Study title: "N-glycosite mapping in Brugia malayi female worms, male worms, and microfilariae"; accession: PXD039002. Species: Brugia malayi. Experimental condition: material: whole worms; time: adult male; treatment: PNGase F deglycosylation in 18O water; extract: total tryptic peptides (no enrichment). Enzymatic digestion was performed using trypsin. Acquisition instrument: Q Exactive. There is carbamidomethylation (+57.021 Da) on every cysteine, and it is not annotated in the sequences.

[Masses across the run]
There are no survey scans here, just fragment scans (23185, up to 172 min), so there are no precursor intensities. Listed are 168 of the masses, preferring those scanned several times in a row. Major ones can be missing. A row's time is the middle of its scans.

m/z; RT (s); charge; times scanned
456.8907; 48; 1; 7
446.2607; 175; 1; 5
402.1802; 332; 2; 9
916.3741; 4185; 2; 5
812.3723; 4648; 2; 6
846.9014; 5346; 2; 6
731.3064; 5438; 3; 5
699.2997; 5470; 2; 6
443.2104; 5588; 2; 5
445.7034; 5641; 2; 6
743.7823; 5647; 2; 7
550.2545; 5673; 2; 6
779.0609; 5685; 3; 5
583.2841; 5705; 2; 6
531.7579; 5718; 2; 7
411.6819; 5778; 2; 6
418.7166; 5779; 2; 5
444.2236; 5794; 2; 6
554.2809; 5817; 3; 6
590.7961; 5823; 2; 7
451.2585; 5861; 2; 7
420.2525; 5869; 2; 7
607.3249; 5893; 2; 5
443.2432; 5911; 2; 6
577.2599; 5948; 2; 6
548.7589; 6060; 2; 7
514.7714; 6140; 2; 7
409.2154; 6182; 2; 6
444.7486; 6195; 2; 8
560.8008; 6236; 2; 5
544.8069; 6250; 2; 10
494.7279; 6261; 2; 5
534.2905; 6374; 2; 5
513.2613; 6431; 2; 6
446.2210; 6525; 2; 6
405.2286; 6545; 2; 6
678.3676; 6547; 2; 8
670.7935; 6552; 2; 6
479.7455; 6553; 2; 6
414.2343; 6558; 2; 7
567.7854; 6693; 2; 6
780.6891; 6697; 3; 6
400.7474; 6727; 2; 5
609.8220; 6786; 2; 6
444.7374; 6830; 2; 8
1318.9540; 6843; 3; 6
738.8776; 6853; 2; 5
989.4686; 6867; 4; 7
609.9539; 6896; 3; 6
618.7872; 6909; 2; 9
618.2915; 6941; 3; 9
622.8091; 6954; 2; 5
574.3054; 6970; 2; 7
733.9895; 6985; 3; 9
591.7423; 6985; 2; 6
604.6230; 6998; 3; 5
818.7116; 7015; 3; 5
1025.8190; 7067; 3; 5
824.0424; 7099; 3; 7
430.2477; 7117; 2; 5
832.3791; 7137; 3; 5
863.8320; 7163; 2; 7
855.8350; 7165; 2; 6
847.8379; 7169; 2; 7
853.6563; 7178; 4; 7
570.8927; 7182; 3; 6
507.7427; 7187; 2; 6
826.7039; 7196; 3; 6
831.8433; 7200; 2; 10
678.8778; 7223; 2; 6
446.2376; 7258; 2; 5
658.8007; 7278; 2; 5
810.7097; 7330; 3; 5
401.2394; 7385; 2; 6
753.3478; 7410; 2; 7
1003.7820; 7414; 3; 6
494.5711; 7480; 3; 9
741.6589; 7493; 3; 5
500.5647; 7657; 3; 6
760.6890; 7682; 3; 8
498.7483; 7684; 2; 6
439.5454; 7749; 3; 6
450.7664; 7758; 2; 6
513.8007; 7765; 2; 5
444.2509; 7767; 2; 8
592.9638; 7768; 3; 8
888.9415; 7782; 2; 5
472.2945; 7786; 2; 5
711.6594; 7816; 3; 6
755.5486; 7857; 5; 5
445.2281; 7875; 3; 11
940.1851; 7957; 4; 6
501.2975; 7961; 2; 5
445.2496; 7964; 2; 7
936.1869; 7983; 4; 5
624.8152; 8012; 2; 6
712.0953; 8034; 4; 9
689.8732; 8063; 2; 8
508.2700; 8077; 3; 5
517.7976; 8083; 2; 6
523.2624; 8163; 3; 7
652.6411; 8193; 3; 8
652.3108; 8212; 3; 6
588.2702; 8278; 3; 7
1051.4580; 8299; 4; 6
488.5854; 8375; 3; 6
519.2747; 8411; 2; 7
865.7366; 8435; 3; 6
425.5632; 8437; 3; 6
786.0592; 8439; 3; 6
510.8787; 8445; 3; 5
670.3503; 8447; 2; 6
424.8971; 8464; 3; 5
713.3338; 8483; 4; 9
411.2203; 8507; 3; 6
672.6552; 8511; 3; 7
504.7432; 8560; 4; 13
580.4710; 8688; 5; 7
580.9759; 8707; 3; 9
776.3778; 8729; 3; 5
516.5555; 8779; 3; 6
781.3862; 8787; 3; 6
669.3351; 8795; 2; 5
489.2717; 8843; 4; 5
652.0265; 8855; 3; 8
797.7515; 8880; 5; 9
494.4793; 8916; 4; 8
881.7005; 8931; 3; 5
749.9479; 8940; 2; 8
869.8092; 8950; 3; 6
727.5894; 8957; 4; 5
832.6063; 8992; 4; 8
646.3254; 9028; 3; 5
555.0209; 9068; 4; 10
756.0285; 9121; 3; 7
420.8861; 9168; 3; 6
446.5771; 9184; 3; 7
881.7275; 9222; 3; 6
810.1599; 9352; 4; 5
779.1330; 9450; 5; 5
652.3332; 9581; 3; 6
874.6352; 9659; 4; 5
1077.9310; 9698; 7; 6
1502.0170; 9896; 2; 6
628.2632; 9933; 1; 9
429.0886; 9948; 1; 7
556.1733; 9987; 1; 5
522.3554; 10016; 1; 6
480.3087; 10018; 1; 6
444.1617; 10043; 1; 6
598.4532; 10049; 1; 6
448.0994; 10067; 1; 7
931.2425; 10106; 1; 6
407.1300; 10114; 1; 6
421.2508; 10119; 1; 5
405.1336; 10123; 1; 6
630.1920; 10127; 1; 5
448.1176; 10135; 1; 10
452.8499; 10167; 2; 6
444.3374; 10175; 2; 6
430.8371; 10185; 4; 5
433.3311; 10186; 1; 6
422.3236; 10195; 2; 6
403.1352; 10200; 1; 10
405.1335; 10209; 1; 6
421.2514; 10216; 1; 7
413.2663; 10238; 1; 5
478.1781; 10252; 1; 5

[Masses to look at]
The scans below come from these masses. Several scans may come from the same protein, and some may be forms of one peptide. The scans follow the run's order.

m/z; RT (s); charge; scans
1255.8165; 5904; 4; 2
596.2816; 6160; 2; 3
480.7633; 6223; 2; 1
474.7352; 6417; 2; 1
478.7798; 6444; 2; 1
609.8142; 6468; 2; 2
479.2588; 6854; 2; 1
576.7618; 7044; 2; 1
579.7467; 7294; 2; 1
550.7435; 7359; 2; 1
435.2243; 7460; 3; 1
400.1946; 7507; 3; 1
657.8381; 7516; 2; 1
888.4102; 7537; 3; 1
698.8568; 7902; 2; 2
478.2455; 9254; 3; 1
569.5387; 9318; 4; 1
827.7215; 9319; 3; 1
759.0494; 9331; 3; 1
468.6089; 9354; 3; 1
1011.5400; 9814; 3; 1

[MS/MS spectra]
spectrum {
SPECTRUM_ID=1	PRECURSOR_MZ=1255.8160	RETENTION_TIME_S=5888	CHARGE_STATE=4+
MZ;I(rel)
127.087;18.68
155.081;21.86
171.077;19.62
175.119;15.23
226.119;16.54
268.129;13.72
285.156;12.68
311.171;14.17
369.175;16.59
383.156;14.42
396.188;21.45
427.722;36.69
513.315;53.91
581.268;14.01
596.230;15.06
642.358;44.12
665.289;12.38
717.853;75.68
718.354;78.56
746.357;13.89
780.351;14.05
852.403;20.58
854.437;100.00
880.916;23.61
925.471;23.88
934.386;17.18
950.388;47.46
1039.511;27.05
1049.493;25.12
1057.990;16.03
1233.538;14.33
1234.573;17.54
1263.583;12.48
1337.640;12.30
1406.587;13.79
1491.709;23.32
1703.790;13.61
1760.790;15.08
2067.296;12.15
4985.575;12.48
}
Fragment ions: no ion series assigned
Best match: no peptide assigned

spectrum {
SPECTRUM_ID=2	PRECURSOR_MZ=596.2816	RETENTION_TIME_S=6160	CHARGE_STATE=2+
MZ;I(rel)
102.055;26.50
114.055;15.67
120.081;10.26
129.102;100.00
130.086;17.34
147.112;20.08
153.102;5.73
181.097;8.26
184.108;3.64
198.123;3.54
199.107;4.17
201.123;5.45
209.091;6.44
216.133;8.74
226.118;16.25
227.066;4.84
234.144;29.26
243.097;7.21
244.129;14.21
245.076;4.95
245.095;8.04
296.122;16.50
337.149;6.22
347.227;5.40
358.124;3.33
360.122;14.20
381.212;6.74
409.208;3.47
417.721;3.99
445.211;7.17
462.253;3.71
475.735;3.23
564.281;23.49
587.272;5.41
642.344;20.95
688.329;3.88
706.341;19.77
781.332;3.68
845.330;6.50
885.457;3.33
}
Fragment ions:
m/z 102.055: imm E
m/z 114.055: b1
m/z 129.102: y1-H2O
m/z 130.086: y1-NH3
m/z 147.112: y1
m/z 216.133: y2-H2O
m/z 234.144: y2
m/z 243.097: b2
m/z 347.227: y3
m/z 358.124: b3
m/z 360.122: internal PM[+15.9949]D
m/z 409.208: y7-NH3(2+)
m/z 417.721: y7(2+)
m/z 462.253: y4
m/z 564.281: prec-CH4SO(2+)
m/z 587.272: prec-H2O(2+)
m/z 642.344: y6-CH4SO
m/z 688.329: y6-H2O
m/z 706.341: y6
m/z 781.332: b7-CH4SO
m/z 845.330: b7
Best match: [+42.0106]-AEDKPM[+15.9949]DISK (prob. 0.99)
Source protein: ADP/ATP translocase (Bm6046, A0A0H5S8N9)

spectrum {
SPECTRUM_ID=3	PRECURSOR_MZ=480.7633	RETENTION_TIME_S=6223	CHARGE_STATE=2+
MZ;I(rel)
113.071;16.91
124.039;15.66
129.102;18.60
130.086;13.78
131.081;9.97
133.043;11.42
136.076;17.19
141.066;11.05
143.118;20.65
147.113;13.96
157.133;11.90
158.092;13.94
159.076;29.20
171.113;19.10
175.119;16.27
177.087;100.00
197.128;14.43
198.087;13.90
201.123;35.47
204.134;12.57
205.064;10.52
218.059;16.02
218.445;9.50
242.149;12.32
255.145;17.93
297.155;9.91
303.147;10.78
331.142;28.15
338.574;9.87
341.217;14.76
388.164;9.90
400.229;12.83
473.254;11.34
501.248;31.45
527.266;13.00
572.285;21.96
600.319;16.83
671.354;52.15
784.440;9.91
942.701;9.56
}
Fragment ions:
m/z 133.043: imm C(cam)
m/z 143.118: a2
m/z 159.076: y2-H2O
m/z 171.113: b2
m/z 177.087: y2
m/z 201.123: internal IS
m/z 218.059: internal CG
m/z 303.147: a3
m/z 331.142: b3
m/z 341.217: internal GIVA
m/z 388.164: b4
m/z 473.254: a5
m/z 501.248: b5
m/z 600.319: b6
m/z 671.354: b7
m/z 784.440: b8
Best match: VACGIVAISA (prob. 0.99)
Source protein: a variant or close relative of Superoxide dismutase [Cu-Zn] (Bm13727, A0A0H5S192)

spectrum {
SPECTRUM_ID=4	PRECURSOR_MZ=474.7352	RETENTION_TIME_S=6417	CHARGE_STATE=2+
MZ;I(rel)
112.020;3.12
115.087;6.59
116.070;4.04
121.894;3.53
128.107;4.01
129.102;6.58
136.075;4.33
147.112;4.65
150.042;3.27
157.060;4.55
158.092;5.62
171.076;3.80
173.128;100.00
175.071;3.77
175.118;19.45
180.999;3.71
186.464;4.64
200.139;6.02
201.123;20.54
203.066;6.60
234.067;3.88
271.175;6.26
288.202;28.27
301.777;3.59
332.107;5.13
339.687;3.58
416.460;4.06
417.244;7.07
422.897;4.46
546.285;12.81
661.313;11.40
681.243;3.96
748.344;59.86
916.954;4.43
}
Fragment ions:
m/z 158.092: y1-NH3
m/z 173.128: a2
m/z 175.071: internal SD-CO
m/z 175.118: y1
m/z 201.123: b2
m/z 203.066: internal SD
m/z 271.175: y2-NH3
m/z 288.202: y2
m/z 332.107: internal SDE
m/z 417.244: y3
m/z 546.285: y4
m/z 661.313: y5
m/z 748.344: y6
Best match: SLSDEEIR (prob. 0.99)
Source protein: Uridine kinase (Bm1677, A0A0K0J2G2)

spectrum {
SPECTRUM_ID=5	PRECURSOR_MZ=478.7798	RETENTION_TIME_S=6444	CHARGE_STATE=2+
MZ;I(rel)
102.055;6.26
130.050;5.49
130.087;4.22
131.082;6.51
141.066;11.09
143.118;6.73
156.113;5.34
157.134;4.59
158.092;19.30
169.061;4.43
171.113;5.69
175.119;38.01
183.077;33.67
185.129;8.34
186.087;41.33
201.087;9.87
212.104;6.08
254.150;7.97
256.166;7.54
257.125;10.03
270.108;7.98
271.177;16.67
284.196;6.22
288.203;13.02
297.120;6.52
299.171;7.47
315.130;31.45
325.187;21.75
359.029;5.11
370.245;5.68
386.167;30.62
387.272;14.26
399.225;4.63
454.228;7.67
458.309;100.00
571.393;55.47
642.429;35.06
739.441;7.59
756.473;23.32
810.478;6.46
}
Fragment ions:
m/z 102.055: a1
m/z 130.050: b1
m/z 143.118: internal AV-CO
m/z 157.134: internal AI-CO
m/z 158.092: y1-NH3
m/z 171.113: internal AV
m/z 175.119: y1
m/z 183.077: b2-H2O
m/z 185.129: internal AI
m/z 186.087: internal AN
m/z 201.087: b2
m/z 256.166: internal AIA
m/z 257.125: internal ANA
m/z 271.177: y2-NH3
m/z 284.196: internal IAV
m/z 288.203: y2
m/z 297.120: b3-H2O
m/z 299.171: internal NAI
m/z 315.130: b3
m/z 370.245: y3-NH3
m/z 386.167: b4
m/z 387.272: y3
m/z 458.309: y4
m/z 571.393: y5
m/z 642.429: y6
m/z 739.441: y7-NH3
m/z 756.473: y7
m/z 810.478: y8-NH3
Best match: [+42.0106]-SANAIAVLR (prob. 0.99)
Source protein: Superoxide dismutase [Cu-Zn] (Bm13727, A0A0H5S192)

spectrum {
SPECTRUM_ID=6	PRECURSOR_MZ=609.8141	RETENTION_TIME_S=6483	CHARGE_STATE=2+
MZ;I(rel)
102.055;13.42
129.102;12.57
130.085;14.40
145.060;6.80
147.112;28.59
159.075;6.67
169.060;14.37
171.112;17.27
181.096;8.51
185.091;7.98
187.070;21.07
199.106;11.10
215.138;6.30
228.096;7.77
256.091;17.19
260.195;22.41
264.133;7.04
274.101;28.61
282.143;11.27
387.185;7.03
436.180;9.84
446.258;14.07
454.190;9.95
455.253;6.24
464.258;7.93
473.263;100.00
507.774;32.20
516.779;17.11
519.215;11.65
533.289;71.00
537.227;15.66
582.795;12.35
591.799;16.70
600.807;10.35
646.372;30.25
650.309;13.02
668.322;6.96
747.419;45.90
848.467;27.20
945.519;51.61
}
Fragment ions:
m/z 102.055: a1
m/z 129.102: y1-H2O
m/z 130.085: y1-NH3
m/z 145.060: internal GS
m/z 147.112: y1
m/z 159.075: a2
m/z 169.060: b2-H2O
m/z 171.112: internal PT-CO
m/z 181.096: internal PT-H2O
m/z 185.091: internal SP
m/z 187.070: b2
m/z 199.106: internal PT
m/z 215.138: internal TI
m/z 256.091: b3-H2O
m/z 260.195: y2
m/z 274.101: b3
m/z 387.185: internal SPTT
m/z 446.258: y4
m/z 454.190: b5-H2O
m/z 464.258: y9-H2O(2+)
m/z 473.263: y9(2+)
m/z 507.774: y10-H2O(2+)
m/z 516.779: y10(2+)
m/z 533.289: y5
m/z 600.807: prec-H2O(2+)
m/z 646.372: y6
m/z 668.322: b7-H2O
m/z 747.419: y7
m/z 848.467: y8
m/z 945.519: y9
Best match: EGSPTTISGEIK (prob. 0.99)
Source protein: Superoxide dismutase [Cu-Zn] (Bm13727, A0A0H5S192)

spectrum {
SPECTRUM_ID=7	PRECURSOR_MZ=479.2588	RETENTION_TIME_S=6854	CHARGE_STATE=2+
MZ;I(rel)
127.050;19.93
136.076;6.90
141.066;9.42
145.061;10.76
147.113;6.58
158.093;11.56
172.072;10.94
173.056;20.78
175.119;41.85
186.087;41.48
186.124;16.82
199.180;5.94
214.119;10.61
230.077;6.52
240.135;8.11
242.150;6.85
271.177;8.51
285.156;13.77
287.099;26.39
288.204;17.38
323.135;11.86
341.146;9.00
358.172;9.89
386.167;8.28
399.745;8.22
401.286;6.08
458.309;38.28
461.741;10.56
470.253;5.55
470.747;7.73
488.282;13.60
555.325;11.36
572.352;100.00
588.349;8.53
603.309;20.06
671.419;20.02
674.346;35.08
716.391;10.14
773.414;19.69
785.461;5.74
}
Fragment ions:
m/z 145.061: a2
m/z 158.093: y1-NH3
m/z 172.072: internal NG
m/z 173.056: b2
m/z 175.119: y1
m/z 186.124: internal NV-CO
m/z 214.119: internal NV
m/z 230.077: internal DN
m/z 271.177: y2-NH3
m/z 287.099: b3
m/z 288.204: y2
m/z 358.172: a4
m/z 386.167: b4
m/z 401.286: y3
m/z 458.309: y4
m/z 470.253: prec-H2O(2+)
m/z 470.747: prec-NH3(2+)
m/z 555.325: y5-NH3
m/z 572.352: y5
m/z 671.419: y6
m/z 785.461: y7
Best match: GDNVNGIIR (prob. 0.99)
Source protein: Superoxide dismutase [Cu-Zn] (Bm13727, A0A0H5S192)
Another precursor seems to contribute: ANVADALER, 2+, precursor 479.75. Ions: b2 186.087, b3 285.156, y4 488.282, y5 603.309, y6 674.346, y7 773.414

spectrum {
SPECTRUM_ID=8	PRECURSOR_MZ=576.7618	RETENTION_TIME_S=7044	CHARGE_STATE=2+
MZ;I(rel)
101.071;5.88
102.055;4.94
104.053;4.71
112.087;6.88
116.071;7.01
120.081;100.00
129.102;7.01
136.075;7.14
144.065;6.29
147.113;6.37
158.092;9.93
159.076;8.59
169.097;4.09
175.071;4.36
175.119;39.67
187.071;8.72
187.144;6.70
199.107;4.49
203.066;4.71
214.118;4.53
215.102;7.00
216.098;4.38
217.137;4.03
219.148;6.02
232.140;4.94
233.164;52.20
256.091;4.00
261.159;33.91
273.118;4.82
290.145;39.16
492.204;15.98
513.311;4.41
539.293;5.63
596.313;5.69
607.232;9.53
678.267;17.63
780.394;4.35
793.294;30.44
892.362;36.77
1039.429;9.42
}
Fragment ions:
m/z 112.087: imm R-NH3
m/z 120.081: imm F
m/z 158.092: y1-NH3
m/z 159.076: internal DA-CO
m/z 175.071: internal DS-CO
m/z 175.119: y1
m/z 187.071: internal DA
m/z 203.066: internal DS
m/z 215.102: internal VD
m/z 233.164: a2
m/z 261.159: b2
m/z 273.118: y2-NH3
m/z 290.145: y2
m/z 492.204: y4
m/z 607.232: y5
m/z 678.267: y6
m/z 793.294: y7
m/z 892.362: y8
m/z 1039.429: y9
Best match: LFVDADSDDR (prob. 0.99)
Source protein: Uridine kinase (Bm1677, A0A0K0J2G2)

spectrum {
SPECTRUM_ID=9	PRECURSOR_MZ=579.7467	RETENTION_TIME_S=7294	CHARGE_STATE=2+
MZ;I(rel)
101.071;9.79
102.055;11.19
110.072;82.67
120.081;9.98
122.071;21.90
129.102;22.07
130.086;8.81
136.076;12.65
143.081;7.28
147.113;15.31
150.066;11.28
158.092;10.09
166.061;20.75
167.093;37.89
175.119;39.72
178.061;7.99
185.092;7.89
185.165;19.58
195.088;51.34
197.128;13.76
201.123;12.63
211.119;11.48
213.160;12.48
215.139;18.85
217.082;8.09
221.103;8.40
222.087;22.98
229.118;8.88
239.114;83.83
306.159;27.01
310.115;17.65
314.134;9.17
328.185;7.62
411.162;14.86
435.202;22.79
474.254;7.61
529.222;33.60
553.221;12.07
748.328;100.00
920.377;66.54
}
Fragment ions:
m/z 102.055: imm E
m/z 110.072: imm H
m/z 158.092: y1-NH3
m/z 167.093: internal HG-CO
m/z 175.119: y1
m/z 195.088: internal HG
m/z 211.119: a2
m/z 217.082: internal TD
m/z 221.103: b2-H2O
m/z 239.114: b2
m/z 306.159: y2
m/z 310.115: internal HGD
m/z 314.134: internal DPT
m/z 411.162: b4
m/z 435.202: y3
m/z 529.222: y9(2+)
m/z 748.328: y6
m/z 920.377: y8
Best match: THGDPTDEMR (prob. 0.99)
Source protein: a variant or close relative of Superoxide dismutase [Cu-Zn] (Bm13727, A0A0H5S192)

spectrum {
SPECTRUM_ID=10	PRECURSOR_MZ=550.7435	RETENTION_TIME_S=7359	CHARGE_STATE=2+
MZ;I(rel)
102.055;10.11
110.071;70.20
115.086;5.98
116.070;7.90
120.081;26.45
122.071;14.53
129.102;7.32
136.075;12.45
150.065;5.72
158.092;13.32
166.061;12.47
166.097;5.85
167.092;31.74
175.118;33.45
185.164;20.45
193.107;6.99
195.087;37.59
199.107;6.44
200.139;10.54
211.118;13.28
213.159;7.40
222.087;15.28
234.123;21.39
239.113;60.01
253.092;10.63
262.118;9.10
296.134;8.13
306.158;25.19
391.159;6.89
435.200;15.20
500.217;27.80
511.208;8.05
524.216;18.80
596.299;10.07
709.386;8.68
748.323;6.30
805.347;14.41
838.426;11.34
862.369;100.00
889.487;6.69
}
Fragment ions:
m/z 102.055: imm E
m/z 110.071: imm H
m/z 158.092: y1-NH3
m/z 167.092: internal HG-CO
m/z 175.118: y1
m/z 195.087: internal HG
m/z 199.107: internal PT
m/z 211.118: a2
m/z 239.113: b2
m/z 296.134: b3
m/z 306.158: y2
m/z 435.200: y3
m/z 500.217: y9(2+)
m/z 748.323: y6
m/z 805.347: y7
m/z 862.369: y8
Best match: THGGPTDEMR (prob. 0.99)
Source protein: Superoxide dismutase [Cu-Zn] (Bm13727, A0A0H5S192)

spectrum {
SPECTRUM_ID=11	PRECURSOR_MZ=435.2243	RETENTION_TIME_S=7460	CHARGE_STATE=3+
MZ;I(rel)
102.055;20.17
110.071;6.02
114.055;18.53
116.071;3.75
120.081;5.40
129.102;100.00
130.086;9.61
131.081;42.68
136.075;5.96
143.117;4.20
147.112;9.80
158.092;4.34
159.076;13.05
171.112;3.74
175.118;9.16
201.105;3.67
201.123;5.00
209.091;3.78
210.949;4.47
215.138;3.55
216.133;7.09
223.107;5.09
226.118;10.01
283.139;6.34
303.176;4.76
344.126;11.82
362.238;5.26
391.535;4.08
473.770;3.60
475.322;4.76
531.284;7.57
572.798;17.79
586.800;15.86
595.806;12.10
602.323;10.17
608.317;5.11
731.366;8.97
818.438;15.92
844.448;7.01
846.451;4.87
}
Against scan 2, the neutral mass is about 112.10 Da heavier. The peaks in common include scan 2's b1 and y1. Moved by the same mass, divided by the ion's charge: scan 2's y6 to 818.438 (y7 here), y7(2+) to 473.770 (y8(2+) here).
Fragment ions:
m/z 102.055: imm E
m/z 114.055: b1
m/z 129.102: y1-H2O
m/z 130.086: y1-NH3
m/z 147.112: y1
m/z 344.126: internal PMD
m/z 362.238: y3
m/z 473.770: y8(2+)
m/z 475.322: y4
m/z 531.284: y9(2+)
m/z 586.800: y10-H2O(2+)
m/z 595.806: y10(2+)
m/z 818.438: y7
Best match: [+42.0106]-AEDKPMDISKK (prob. 0.99)
Source protein: ADP/ATP translocase (Bm6046, A0A0H5S8N9)

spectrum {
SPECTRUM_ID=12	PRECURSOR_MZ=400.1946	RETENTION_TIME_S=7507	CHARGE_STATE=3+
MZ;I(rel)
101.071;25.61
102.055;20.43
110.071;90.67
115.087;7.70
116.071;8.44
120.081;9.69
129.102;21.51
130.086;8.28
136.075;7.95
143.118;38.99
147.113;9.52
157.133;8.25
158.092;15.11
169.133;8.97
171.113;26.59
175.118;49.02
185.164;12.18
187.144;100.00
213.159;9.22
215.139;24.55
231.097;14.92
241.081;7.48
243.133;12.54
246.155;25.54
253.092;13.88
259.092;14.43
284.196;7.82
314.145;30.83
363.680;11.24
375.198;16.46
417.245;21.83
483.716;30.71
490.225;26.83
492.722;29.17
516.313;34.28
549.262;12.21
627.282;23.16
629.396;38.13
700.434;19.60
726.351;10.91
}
Fragment ions:
m/z 102.055: imm E
m/z 110.071: imm H
m/z 158.092: y1-NH3
m/z 175.118: y1
m/z 187.144: a2
m/z 215.139: b2
m/z 231.097: internal EE-CO
m/z 241.081: internal EE-H2O
m/z 243.133: internal LE
m/z 246.155: y2
m/z 253.092: internal HD
m/z 259.092: internal EE
m/z 314.145: y5(2+)
m/z 363.680: y6(2+)
m/z 375.198: y3
m/z 483.716: y8-H2O(2+)
m/z 490.225: y4
m/z 492.722: y8(2+)
m/z 549.262: y9(2+)
m/z 627.282: y5
m/z 726.351: y6
Best match: TLEEVHDEAR (prob. 0.99)
Source protein: Bm5135, isoform d (Bm5135, A0A1P6C4D6)
Another precursor seems to contribute: VAIVLER, 2+, precursor 400.26. Ions: b2 171.113, b3 284.196, y3 417.245, y4 516.313, y5 629.396, y6 700.434

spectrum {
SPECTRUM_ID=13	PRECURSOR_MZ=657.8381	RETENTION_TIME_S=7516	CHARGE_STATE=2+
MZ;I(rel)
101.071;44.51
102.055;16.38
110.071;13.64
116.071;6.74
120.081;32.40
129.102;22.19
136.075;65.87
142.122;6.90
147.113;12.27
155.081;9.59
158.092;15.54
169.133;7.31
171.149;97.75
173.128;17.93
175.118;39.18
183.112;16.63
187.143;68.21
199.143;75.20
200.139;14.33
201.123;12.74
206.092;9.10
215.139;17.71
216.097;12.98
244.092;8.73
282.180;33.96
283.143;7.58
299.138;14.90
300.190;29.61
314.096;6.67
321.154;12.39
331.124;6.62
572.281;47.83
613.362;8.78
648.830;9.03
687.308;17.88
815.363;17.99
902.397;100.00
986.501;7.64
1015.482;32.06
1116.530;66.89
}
Fragment ions:
m/z 101.071: imm Q
m/z 120.081: imm F
m/z 136.075: imm Y
m/z 158.092: y1-NH3
m/z 171.149: a2
m/z 173.128: internal VT-CO
m/z 175.118: y1
m/z 183.112: internal VT-H2O
m/z 187.143: internal TI-CO
m/z 199.143: b2
m/z 201.123: internal VT
m/z 215.139: internal TI
m/z 216.097: internal SQ
m/z 244.092: internal QD
m/z 282.180: b3-H2O
m/z 300.190: b3
m/z 321.154: y2-NH3
m/z 331.124: internal SQD
m/z 572.281: y4
m/z 648.830: prec-H2O(2+)
m/z 687.308: y5
m/z 815.363: y6
m/z 902.397: y7
m/z 1015.482: y8
m/z 1116.530: y9
Best match: VVTISQDSFYR (prob. 0.99)
Source protein: Uridine kinase (Bm1677, A0A0K0J2G2)

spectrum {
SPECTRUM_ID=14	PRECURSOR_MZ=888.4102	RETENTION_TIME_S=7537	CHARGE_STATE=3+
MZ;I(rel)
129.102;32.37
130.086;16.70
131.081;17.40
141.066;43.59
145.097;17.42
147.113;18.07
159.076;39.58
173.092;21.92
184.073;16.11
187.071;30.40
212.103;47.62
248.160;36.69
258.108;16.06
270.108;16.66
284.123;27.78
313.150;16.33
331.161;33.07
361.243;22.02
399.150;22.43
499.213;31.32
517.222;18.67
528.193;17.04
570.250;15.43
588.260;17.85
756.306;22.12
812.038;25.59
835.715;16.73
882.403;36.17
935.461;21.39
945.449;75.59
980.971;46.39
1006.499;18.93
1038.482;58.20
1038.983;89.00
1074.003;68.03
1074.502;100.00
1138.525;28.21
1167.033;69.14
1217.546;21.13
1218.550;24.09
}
Fragment ions:
m/z 129.102: y1-H2O
m/z 130.086: y1-NH3
m/z 131.081: a2
m/z 141.066: b2-H2O
m/z 145.097: internal TA-CO
m/z 147.113: y1
m/z 159.076: b2
m/z 173.092: internal TA
m/z 187.071: internal GE
m/z 212.103: b3-H2O
m/z 248.160: y2
m/z 258.108: internal GEA
m/z 284.123: internal DAP
m/z 313.150: b4-H2O
m/z 331.161: b4
m/z 361.243: y3
m/z 399.150: internal PADD
m/z 499.213: b6-H2O
m/z 517.222: b6
m/z 528.193: internal PADDE
m/z 570.250: b7-H2O
m/z 588.260: b7
m/z 812.038: y24(3+)
m/z 835.715: y25(3+)
m/z 882.403: prec-H2O(3+)
m/z 935.461: y9
m/z 945.449: y18(2+)
m/z 980.971: y19(2+)
m/z 1006.499: y10
m/z 1038.482: y20(2+)
m/z 1038.983: y20(2+) iso1
m/z 1074.003: y21(2+)
m/z 1074.502: y21(2+) iso1
m/z 1138.525: y22(2+)
m/z 1167.033: y23(2+)
m/z 1217.546: y24(2+)
Best match: GTATGEADAPADDEIDKASGDDTVLTK (prob. 0.99)
Source protein: Bm9163, isoform a (Bm9163, A0A0J9XPQ2)

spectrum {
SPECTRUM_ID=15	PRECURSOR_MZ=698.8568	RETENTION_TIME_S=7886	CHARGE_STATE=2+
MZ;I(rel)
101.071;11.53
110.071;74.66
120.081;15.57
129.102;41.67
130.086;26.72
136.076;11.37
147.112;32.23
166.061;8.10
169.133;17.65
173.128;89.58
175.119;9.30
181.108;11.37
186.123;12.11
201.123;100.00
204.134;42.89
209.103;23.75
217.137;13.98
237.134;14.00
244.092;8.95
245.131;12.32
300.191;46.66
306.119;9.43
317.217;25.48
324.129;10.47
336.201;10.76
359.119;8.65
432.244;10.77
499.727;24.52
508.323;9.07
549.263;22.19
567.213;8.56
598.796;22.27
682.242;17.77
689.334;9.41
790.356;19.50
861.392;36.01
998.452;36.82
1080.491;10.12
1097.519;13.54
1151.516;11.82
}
Fragment ions:
m/z 101.071: imm Q
m/z 110.071: imm H
m/z 129.102: y1-H2O
m/z 130.086: y1-NH3
m/z 147.112: y1
m/z 173.128: a2
m/z 181.108: internal HA-CO
m/z 186.123: y2-H2O
m/z 201.123: b2
m/z 204.134: y2
m/z 209.103: internal HA
m/z 237.134: internal VH
m/z 244.092: internal DQ
m/z 300.191: b3
m/z 317.217: y3
m/z 324.129: internal HAD
m/z 336.201: internal VVH
m/z 359.119: internal DQD
m/z 432.244: y4
m/z 499.727: y9(2+)
m/z 549.263: y10(2+)
m/z 598.796: y11(2+)
m/z 790.356: y7
m/z 861.392: y8
m/z 998.452: y9
m/z 1080.491: b10
m/z 1097.519: y10
Best match: SIVVHADQDDLGK (prob. 0.99)
Source protein: Superoxide dismutase [Cu-Zn] (Bm13727, A0A0H5S192)

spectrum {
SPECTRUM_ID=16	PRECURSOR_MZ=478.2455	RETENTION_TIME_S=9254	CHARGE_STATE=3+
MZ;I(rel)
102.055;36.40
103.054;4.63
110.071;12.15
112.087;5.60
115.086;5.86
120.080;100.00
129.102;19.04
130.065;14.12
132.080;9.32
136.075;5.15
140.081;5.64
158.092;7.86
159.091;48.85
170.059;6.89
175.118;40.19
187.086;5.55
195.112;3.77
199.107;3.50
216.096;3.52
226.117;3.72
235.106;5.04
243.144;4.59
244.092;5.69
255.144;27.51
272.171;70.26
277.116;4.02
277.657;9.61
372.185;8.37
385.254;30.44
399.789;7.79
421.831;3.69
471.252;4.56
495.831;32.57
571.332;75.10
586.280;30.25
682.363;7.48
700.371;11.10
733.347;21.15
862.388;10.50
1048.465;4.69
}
Fragment ions:
m/z 102.055: imm E
m/z 112.087: imm R-NH3
m/z 120.080: imm F
m/z 158.092: y1-NH3
m/z 159.091: imm W
m/z 175.118: y1
m/z 216.096: internal NE-CO
m/z 226.117: b2-NH3
m/z 243.144: b2
m/z 244.092: internal NE
m/z 255.144: y2-NH3
m/z 272.171: y2
m/z 277.116: internal FE
m/z 277.657: y4-NH3(2+)
m/z 372.185: b3
m/z 385.254: y3
m/z 471.252: b4
m/z 571.332: y4
m/z 586.280: b5
m/z 682.363: y5-H2O
m/z 700.371: y5
m/z 733.347: b6
m/z 862.388: b7
m/z 1048.465: b8
Best match: KNEVDFEWIPR (prob. 0.99)
Source protein: Translocon-associated protein subunit alpha (bma-trap-1, A0A0I9N7M7)

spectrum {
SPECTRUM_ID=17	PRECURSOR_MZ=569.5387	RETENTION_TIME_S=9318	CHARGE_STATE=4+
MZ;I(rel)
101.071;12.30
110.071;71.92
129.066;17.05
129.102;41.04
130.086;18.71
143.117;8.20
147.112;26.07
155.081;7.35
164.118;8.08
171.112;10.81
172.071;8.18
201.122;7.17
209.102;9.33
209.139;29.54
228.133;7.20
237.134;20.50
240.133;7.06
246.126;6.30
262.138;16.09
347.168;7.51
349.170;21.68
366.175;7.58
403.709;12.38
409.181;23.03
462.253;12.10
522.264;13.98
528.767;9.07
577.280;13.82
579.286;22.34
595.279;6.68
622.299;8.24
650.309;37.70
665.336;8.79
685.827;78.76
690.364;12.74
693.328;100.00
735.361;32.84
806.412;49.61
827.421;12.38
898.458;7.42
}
Fragment ions:
m/z 101.071: internal AG-CO
m/z 110.071: imm H
m/z 129.066: internal AG
m/z 129.102: y1-H2O
m/z 130.086: y1-NH3
m/z 143.117: internal LG-CO
m/z 147.112: y1
m/z 171.112: internal LG
m/z 172.071: internal GN
m/z 201.122: internal IS
m/z 209.102: internal AH
m/z 209.139: a2
m/z 228.133: internal NI
m/z 237.134: b2
m/z 262.138: y2
m/z 347.168: b7(2+)
m/z 349.170: y3
m/z 366.175: internal HID
m/z 403.709: b8(2+)
m/z 409.181: b4
m/z 462.253: y4
m/z 522.264: b5
m/z 528.767: y10(2+)
m/z 577.280: y5
m/z 579.286: b6
m/z 650.309: y13(2+)
m/z 665.336: a7
m/z 685.827: y14(2+)
m/z 690.364: y6
m/z 693.328: b7
m/z 735.361: y15(2+)
m/z 806.412: b8
m/z 827.421: y7
m/z 898.458: y8
Best match: HVGDLGNIVAGADGTAHIDISDK (prob. 0.99)
Source protein: Superoxide dismutase [Cu-Zn] (Bm13727, A0A0H5S192)

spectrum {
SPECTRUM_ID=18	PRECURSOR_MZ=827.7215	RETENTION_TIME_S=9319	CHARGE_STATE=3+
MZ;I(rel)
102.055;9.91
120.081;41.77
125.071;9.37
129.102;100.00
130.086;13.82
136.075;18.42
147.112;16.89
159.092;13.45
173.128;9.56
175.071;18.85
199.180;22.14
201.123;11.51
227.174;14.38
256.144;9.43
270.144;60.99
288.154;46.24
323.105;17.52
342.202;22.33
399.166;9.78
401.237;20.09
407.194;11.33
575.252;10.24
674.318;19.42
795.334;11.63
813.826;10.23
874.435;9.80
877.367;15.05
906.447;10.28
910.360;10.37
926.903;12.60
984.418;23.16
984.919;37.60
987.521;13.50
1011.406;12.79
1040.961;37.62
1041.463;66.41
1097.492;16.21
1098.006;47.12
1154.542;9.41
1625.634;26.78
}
Fragment ions:
m/z 102.055: imm E
m/z 129.102: y1-H2O
m/z 130.086: y1-NH3
m/z 147.112: y1
m/z 159.092: imm W
m/z 173.128: internal SI-CO
m/z 175.071: b2
m/z 199.180: internal II-CO
m/z 201.123: internal SI
m/z 227.174: internal II
m/z 270.144: b3-H2O
m/z 288.154: b3
m/z 342.202: internal ILD
m/z 399.166: internal PWD
m/z 401.237: b4
m/z 407.194: y3
m/z 795.334: y6
m/z 877.367: y14(2+)
m/z 910.360: y7
m/z 926.903: y15(2+)
m/z 984.418: y16(2+)
m/z 984.919: y16(2+) iso1
m/z 1011.406: y8
m/z 1040.961: y17(2+)
m/z 1041.463: y17(2+) iso1
m/z 1097.492: y18(2+)
m/z 1625.634: y13
Best match: SSIILDVKPWDDTTDMQEMEK (prob. 0.99)
Source protein: BMA-EEF-1B.2, isoform b (bma-eef-1b.1.1, A0A0H5S200)

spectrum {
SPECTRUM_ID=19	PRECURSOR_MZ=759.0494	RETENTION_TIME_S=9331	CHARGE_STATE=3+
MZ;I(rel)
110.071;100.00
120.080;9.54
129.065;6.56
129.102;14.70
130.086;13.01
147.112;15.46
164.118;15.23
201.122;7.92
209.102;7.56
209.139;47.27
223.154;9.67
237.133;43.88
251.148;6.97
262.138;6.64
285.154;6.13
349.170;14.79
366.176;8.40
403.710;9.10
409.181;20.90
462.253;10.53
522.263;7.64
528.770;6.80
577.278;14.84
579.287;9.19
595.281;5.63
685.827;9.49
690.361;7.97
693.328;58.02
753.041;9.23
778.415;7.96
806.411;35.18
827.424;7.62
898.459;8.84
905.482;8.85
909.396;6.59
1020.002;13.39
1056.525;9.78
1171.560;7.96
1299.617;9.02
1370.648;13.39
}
Same neutral mass as scan 17, in a different charge state and at about the same time. Shared peaks include scan 17's y3, y4, y5, y6, y7, y8, y10(2+) and y14(2+).
Fragment ions:
m/z 110.071: imm H
m/z 129.065: internal AG
m/z 129.102: y1-H2O
m/z 130.086: y1-NH3
m/z 147.112: y1
m/z 201.122: internal IS
m/z 209.102: internal AH
m/z 209.139: a2
m/z 223.154: internal HI-CO
m/z 237.133: b2
m/z 251.148: internal HI
m/z 262.138: y2
m/z 285.154: internal LGN
m/z 349.170: y3
m/z 366.176: internal HID
m/z 403.710: b8(2+)
m/z 409.181: b4
m/z 462.253: y4
m/z 522.263: b5
m/z 528.770: y10(2+)
m/z 577.278: y5
m/z 579.287: b6
m/z 685.827: y14(2+)
m/z 690.361: y6
m/z 693.328: b7
m/z 753.041: prec-H2O(3+)
m/z 778.415: a8
m/z 806.411: b8
m/z 827.424: y7
m/z 898.459: y8
m/z 905.482: b9
m/z 1020.002: y21(2+)
m/z 1056.525: y10
m/z 1171.560: y11
m/z 1299.617: y13
m/z 1370.648: y14
Best match: HVGDLGNIVAGADGTAHIDISDK (prob. 0.99)
Source protein: Superoxide dismutase [Cu-Zn] (Bm13727, A0A0H5S192)

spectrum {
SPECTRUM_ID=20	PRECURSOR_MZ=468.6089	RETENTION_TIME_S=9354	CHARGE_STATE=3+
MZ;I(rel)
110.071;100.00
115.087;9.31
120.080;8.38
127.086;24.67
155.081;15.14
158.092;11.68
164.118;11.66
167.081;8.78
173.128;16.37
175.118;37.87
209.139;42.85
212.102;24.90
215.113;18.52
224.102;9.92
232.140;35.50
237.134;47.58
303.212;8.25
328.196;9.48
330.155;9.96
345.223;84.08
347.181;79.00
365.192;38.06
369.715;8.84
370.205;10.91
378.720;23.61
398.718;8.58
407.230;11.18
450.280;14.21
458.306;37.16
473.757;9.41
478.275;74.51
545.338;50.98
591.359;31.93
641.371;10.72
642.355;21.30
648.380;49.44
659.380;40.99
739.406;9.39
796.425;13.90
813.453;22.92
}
Fragment ions:
m/z 110.071: imm H
m/z 127.086: internal GP-CO
m/z 155.081: internal GP
m/z 158.092: y1-NH3
m/z 175.118: y1
m/z 209.139: a2
m/z 212.102: internal PN
m/z 215.113: y2-NH3
m/z 232.140: y2
m/z 237.134: b2
m/z 328.196: y3-NH3
m/z 345.223: y3
m/z 347.181: b3-H2O
m/z 365.192: b3
m/z 369.715: y7-H2O(2+)
m/z 370.205: y7-NH3(2+)
m/z 378.720: y7(2+)
m/z 398.718: y8-NH3(2+)
m/z 407.230: y8(2+)
m/z 450.280: a4
m/z 458.306: y4
m/z 473.757: b9(2+)
m/z 478.275: b4
m/z 545.338: y5
m/z 591.359: b5
m/z 641.371: y6-H2O
m/z 642.355: y6-NH3
m/z 648.380: b6
m/z 659.380: y6
m/z 739.406: y7-NH3
m/z 796.425: y8-NH3
m/z 813.453: y8
Best match: HVQLLGPNSIIGR (prob. 0.99)
Source protein: Superoxide dismutase [Cu-Zn] (Bm13727, A0A0H5S192)

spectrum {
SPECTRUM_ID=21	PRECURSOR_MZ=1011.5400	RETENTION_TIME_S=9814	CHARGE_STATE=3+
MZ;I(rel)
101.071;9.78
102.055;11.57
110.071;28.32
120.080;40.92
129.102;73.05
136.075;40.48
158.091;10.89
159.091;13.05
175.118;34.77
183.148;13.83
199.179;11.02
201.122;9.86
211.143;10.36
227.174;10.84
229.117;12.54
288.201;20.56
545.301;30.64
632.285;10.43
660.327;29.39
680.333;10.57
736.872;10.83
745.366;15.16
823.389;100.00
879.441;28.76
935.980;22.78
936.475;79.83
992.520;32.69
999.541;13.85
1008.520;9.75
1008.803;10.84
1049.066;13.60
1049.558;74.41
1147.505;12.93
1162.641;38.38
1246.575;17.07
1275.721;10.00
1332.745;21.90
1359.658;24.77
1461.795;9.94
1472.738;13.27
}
Fragment ions:
m/z 101.071: imm Q
m/z 102.055: imm E
m/z 136.075: imm Y
m/z 158.091: y1-NH3
m/z 175.118: y1
m/z 199.179: internal II-CO
m/z 201.122: internal VE-CO
m/z 227.174: internal II
m/z 229.117: internal VE
m/z 288.201: y2
m/z 545.301: y4
m/z 632.285: b6
m/z 660.327: y5
m/z 680.333: b13(2+)
m/z 736.872: b14(2+)
m/z 745.366: b7
m/z 823.389: y6
m/z 879.441: b17(2+)
m/z 935.980: b18(2+)
m/z 936.475: y7
m/z 992.520: b19(2+)
m/z 1049.066: b20(2+)
m/z 1049.558: y8
m/z 1147.505: b11
m/z 1162.641: y9
m/z 1246.575: b12
m/z 1275.721: y10
m/z 1332.745: y11
m/z 1359.658: b13
m/z 1461.795: y12
m/z 1472.738: b14
Best match: SKDSDVIESADVIIVEGILILYDQELR (prob. 0.98)
Source protein: Uridine kinase (Bm1677, A0A0K0J2G2)

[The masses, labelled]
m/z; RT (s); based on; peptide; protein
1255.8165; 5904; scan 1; unassigned; -
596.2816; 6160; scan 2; [+42.0106]-AEDKPM[+15.9949]DISK; ADP/ATP translocase (A0A0H5S8N9)
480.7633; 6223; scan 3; VACGIVAISA; a variant or close relative of Superoxide dismutase [Cu-Zn] (A0A0H5S192)
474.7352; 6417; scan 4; SLSDEEIR; Uridine kinase (A0A0K0J2G2)
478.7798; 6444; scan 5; [+42.0106]-SANAIAVLR; Superoxide dismutase [Cu-Zn] (A0A0H5S192)
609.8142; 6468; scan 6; EGSPTTISGEIK; Superoxide dismutase [Cu-Zn] (A0A0H5S192)
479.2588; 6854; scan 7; GDNVNGIIR; Superoxide dismutase [Cu-Zn] (A0A0H5S192)
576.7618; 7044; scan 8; LFVDADSDDR; Uridine kinase (A0A0K0J2G2)
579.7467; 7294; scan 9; THGDPTDEMR; a variant or close relative of Superoxide dismutase [Cu-Zn] (A0A0H5S192)
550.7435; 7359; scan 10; THGGPTDEMR; Superoxide dismutase [Cu-Zn] (A0A0H5S192)
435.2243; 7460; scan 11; [+42.0106]-AEDKPMDISKK; ADP/ATP translocase (A0A0H5S8N9)
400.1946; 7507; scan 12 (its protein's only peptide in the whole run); TLEEVHDEAR; Bm5135, isoform d (A0A1P6C4D6) (rests on one peptide)
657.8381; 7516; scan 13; VVTISQDSFYR; Uridine kinase (A0A0K0J2G2)
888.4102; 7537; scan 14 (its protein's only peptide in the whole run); GTATGEADAPADDEIDKASGDDTVLTK; Bm9163, isoform a (A0A0J9XPQ2) (rests on one peptide)
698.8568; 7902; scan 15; SIVVHADQDDLGK; Superoxide dismutase [Cu-Zn] (A0A0H5S192)
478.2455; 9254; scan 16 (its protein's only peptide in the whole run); KNEVDFEWIPR; bma-trap-1 (rests on one peptide)
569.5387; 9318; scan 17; HVGDLGNIVAGADGTAHIDISDK; Superoxide dismutase [Cu-Zn] (A0A0H5S192)
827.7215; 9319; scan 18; SSIILDVKPWDDTTDMQEMEK; bma-eef-1b.1.1
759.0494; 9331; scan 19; HVGDLGNIVAGADGTAHIDISDK; Superoxide dismutase [Cu-Zn] (A0A0H5S192)
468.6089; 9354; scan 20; HVQLLGPNSIIGR; Superoxide dismutase [Cu-Zn] (A0A0H5S192)
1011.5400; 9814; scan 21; SKDSDVIESADVIIVEGILILYDQELR; Uridine kinase (A0A0K0J2G2)

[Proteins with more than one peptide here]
- Scans 2 and 11: 2 peptides of ADP/ATP translocase (Bm6046, A0A0H5S8N9). These scans cover residues 2-12 of its 310 residues.
- Scans 3, 5, 6, 7, 9, 10, 15, 17, 19 and 20: 9 peptides of Superoxide dismutase [Cu-Zn] (Bm13727, A0A0H5S192) or of its close relatives.
- Scans 4, 8, 13 and 21: 4 peptides of Uridine kinase (Bm1677, A0A0K0J2G2). These scans cover residues 49-67, 113-139 and 146-155 of its 250 residues.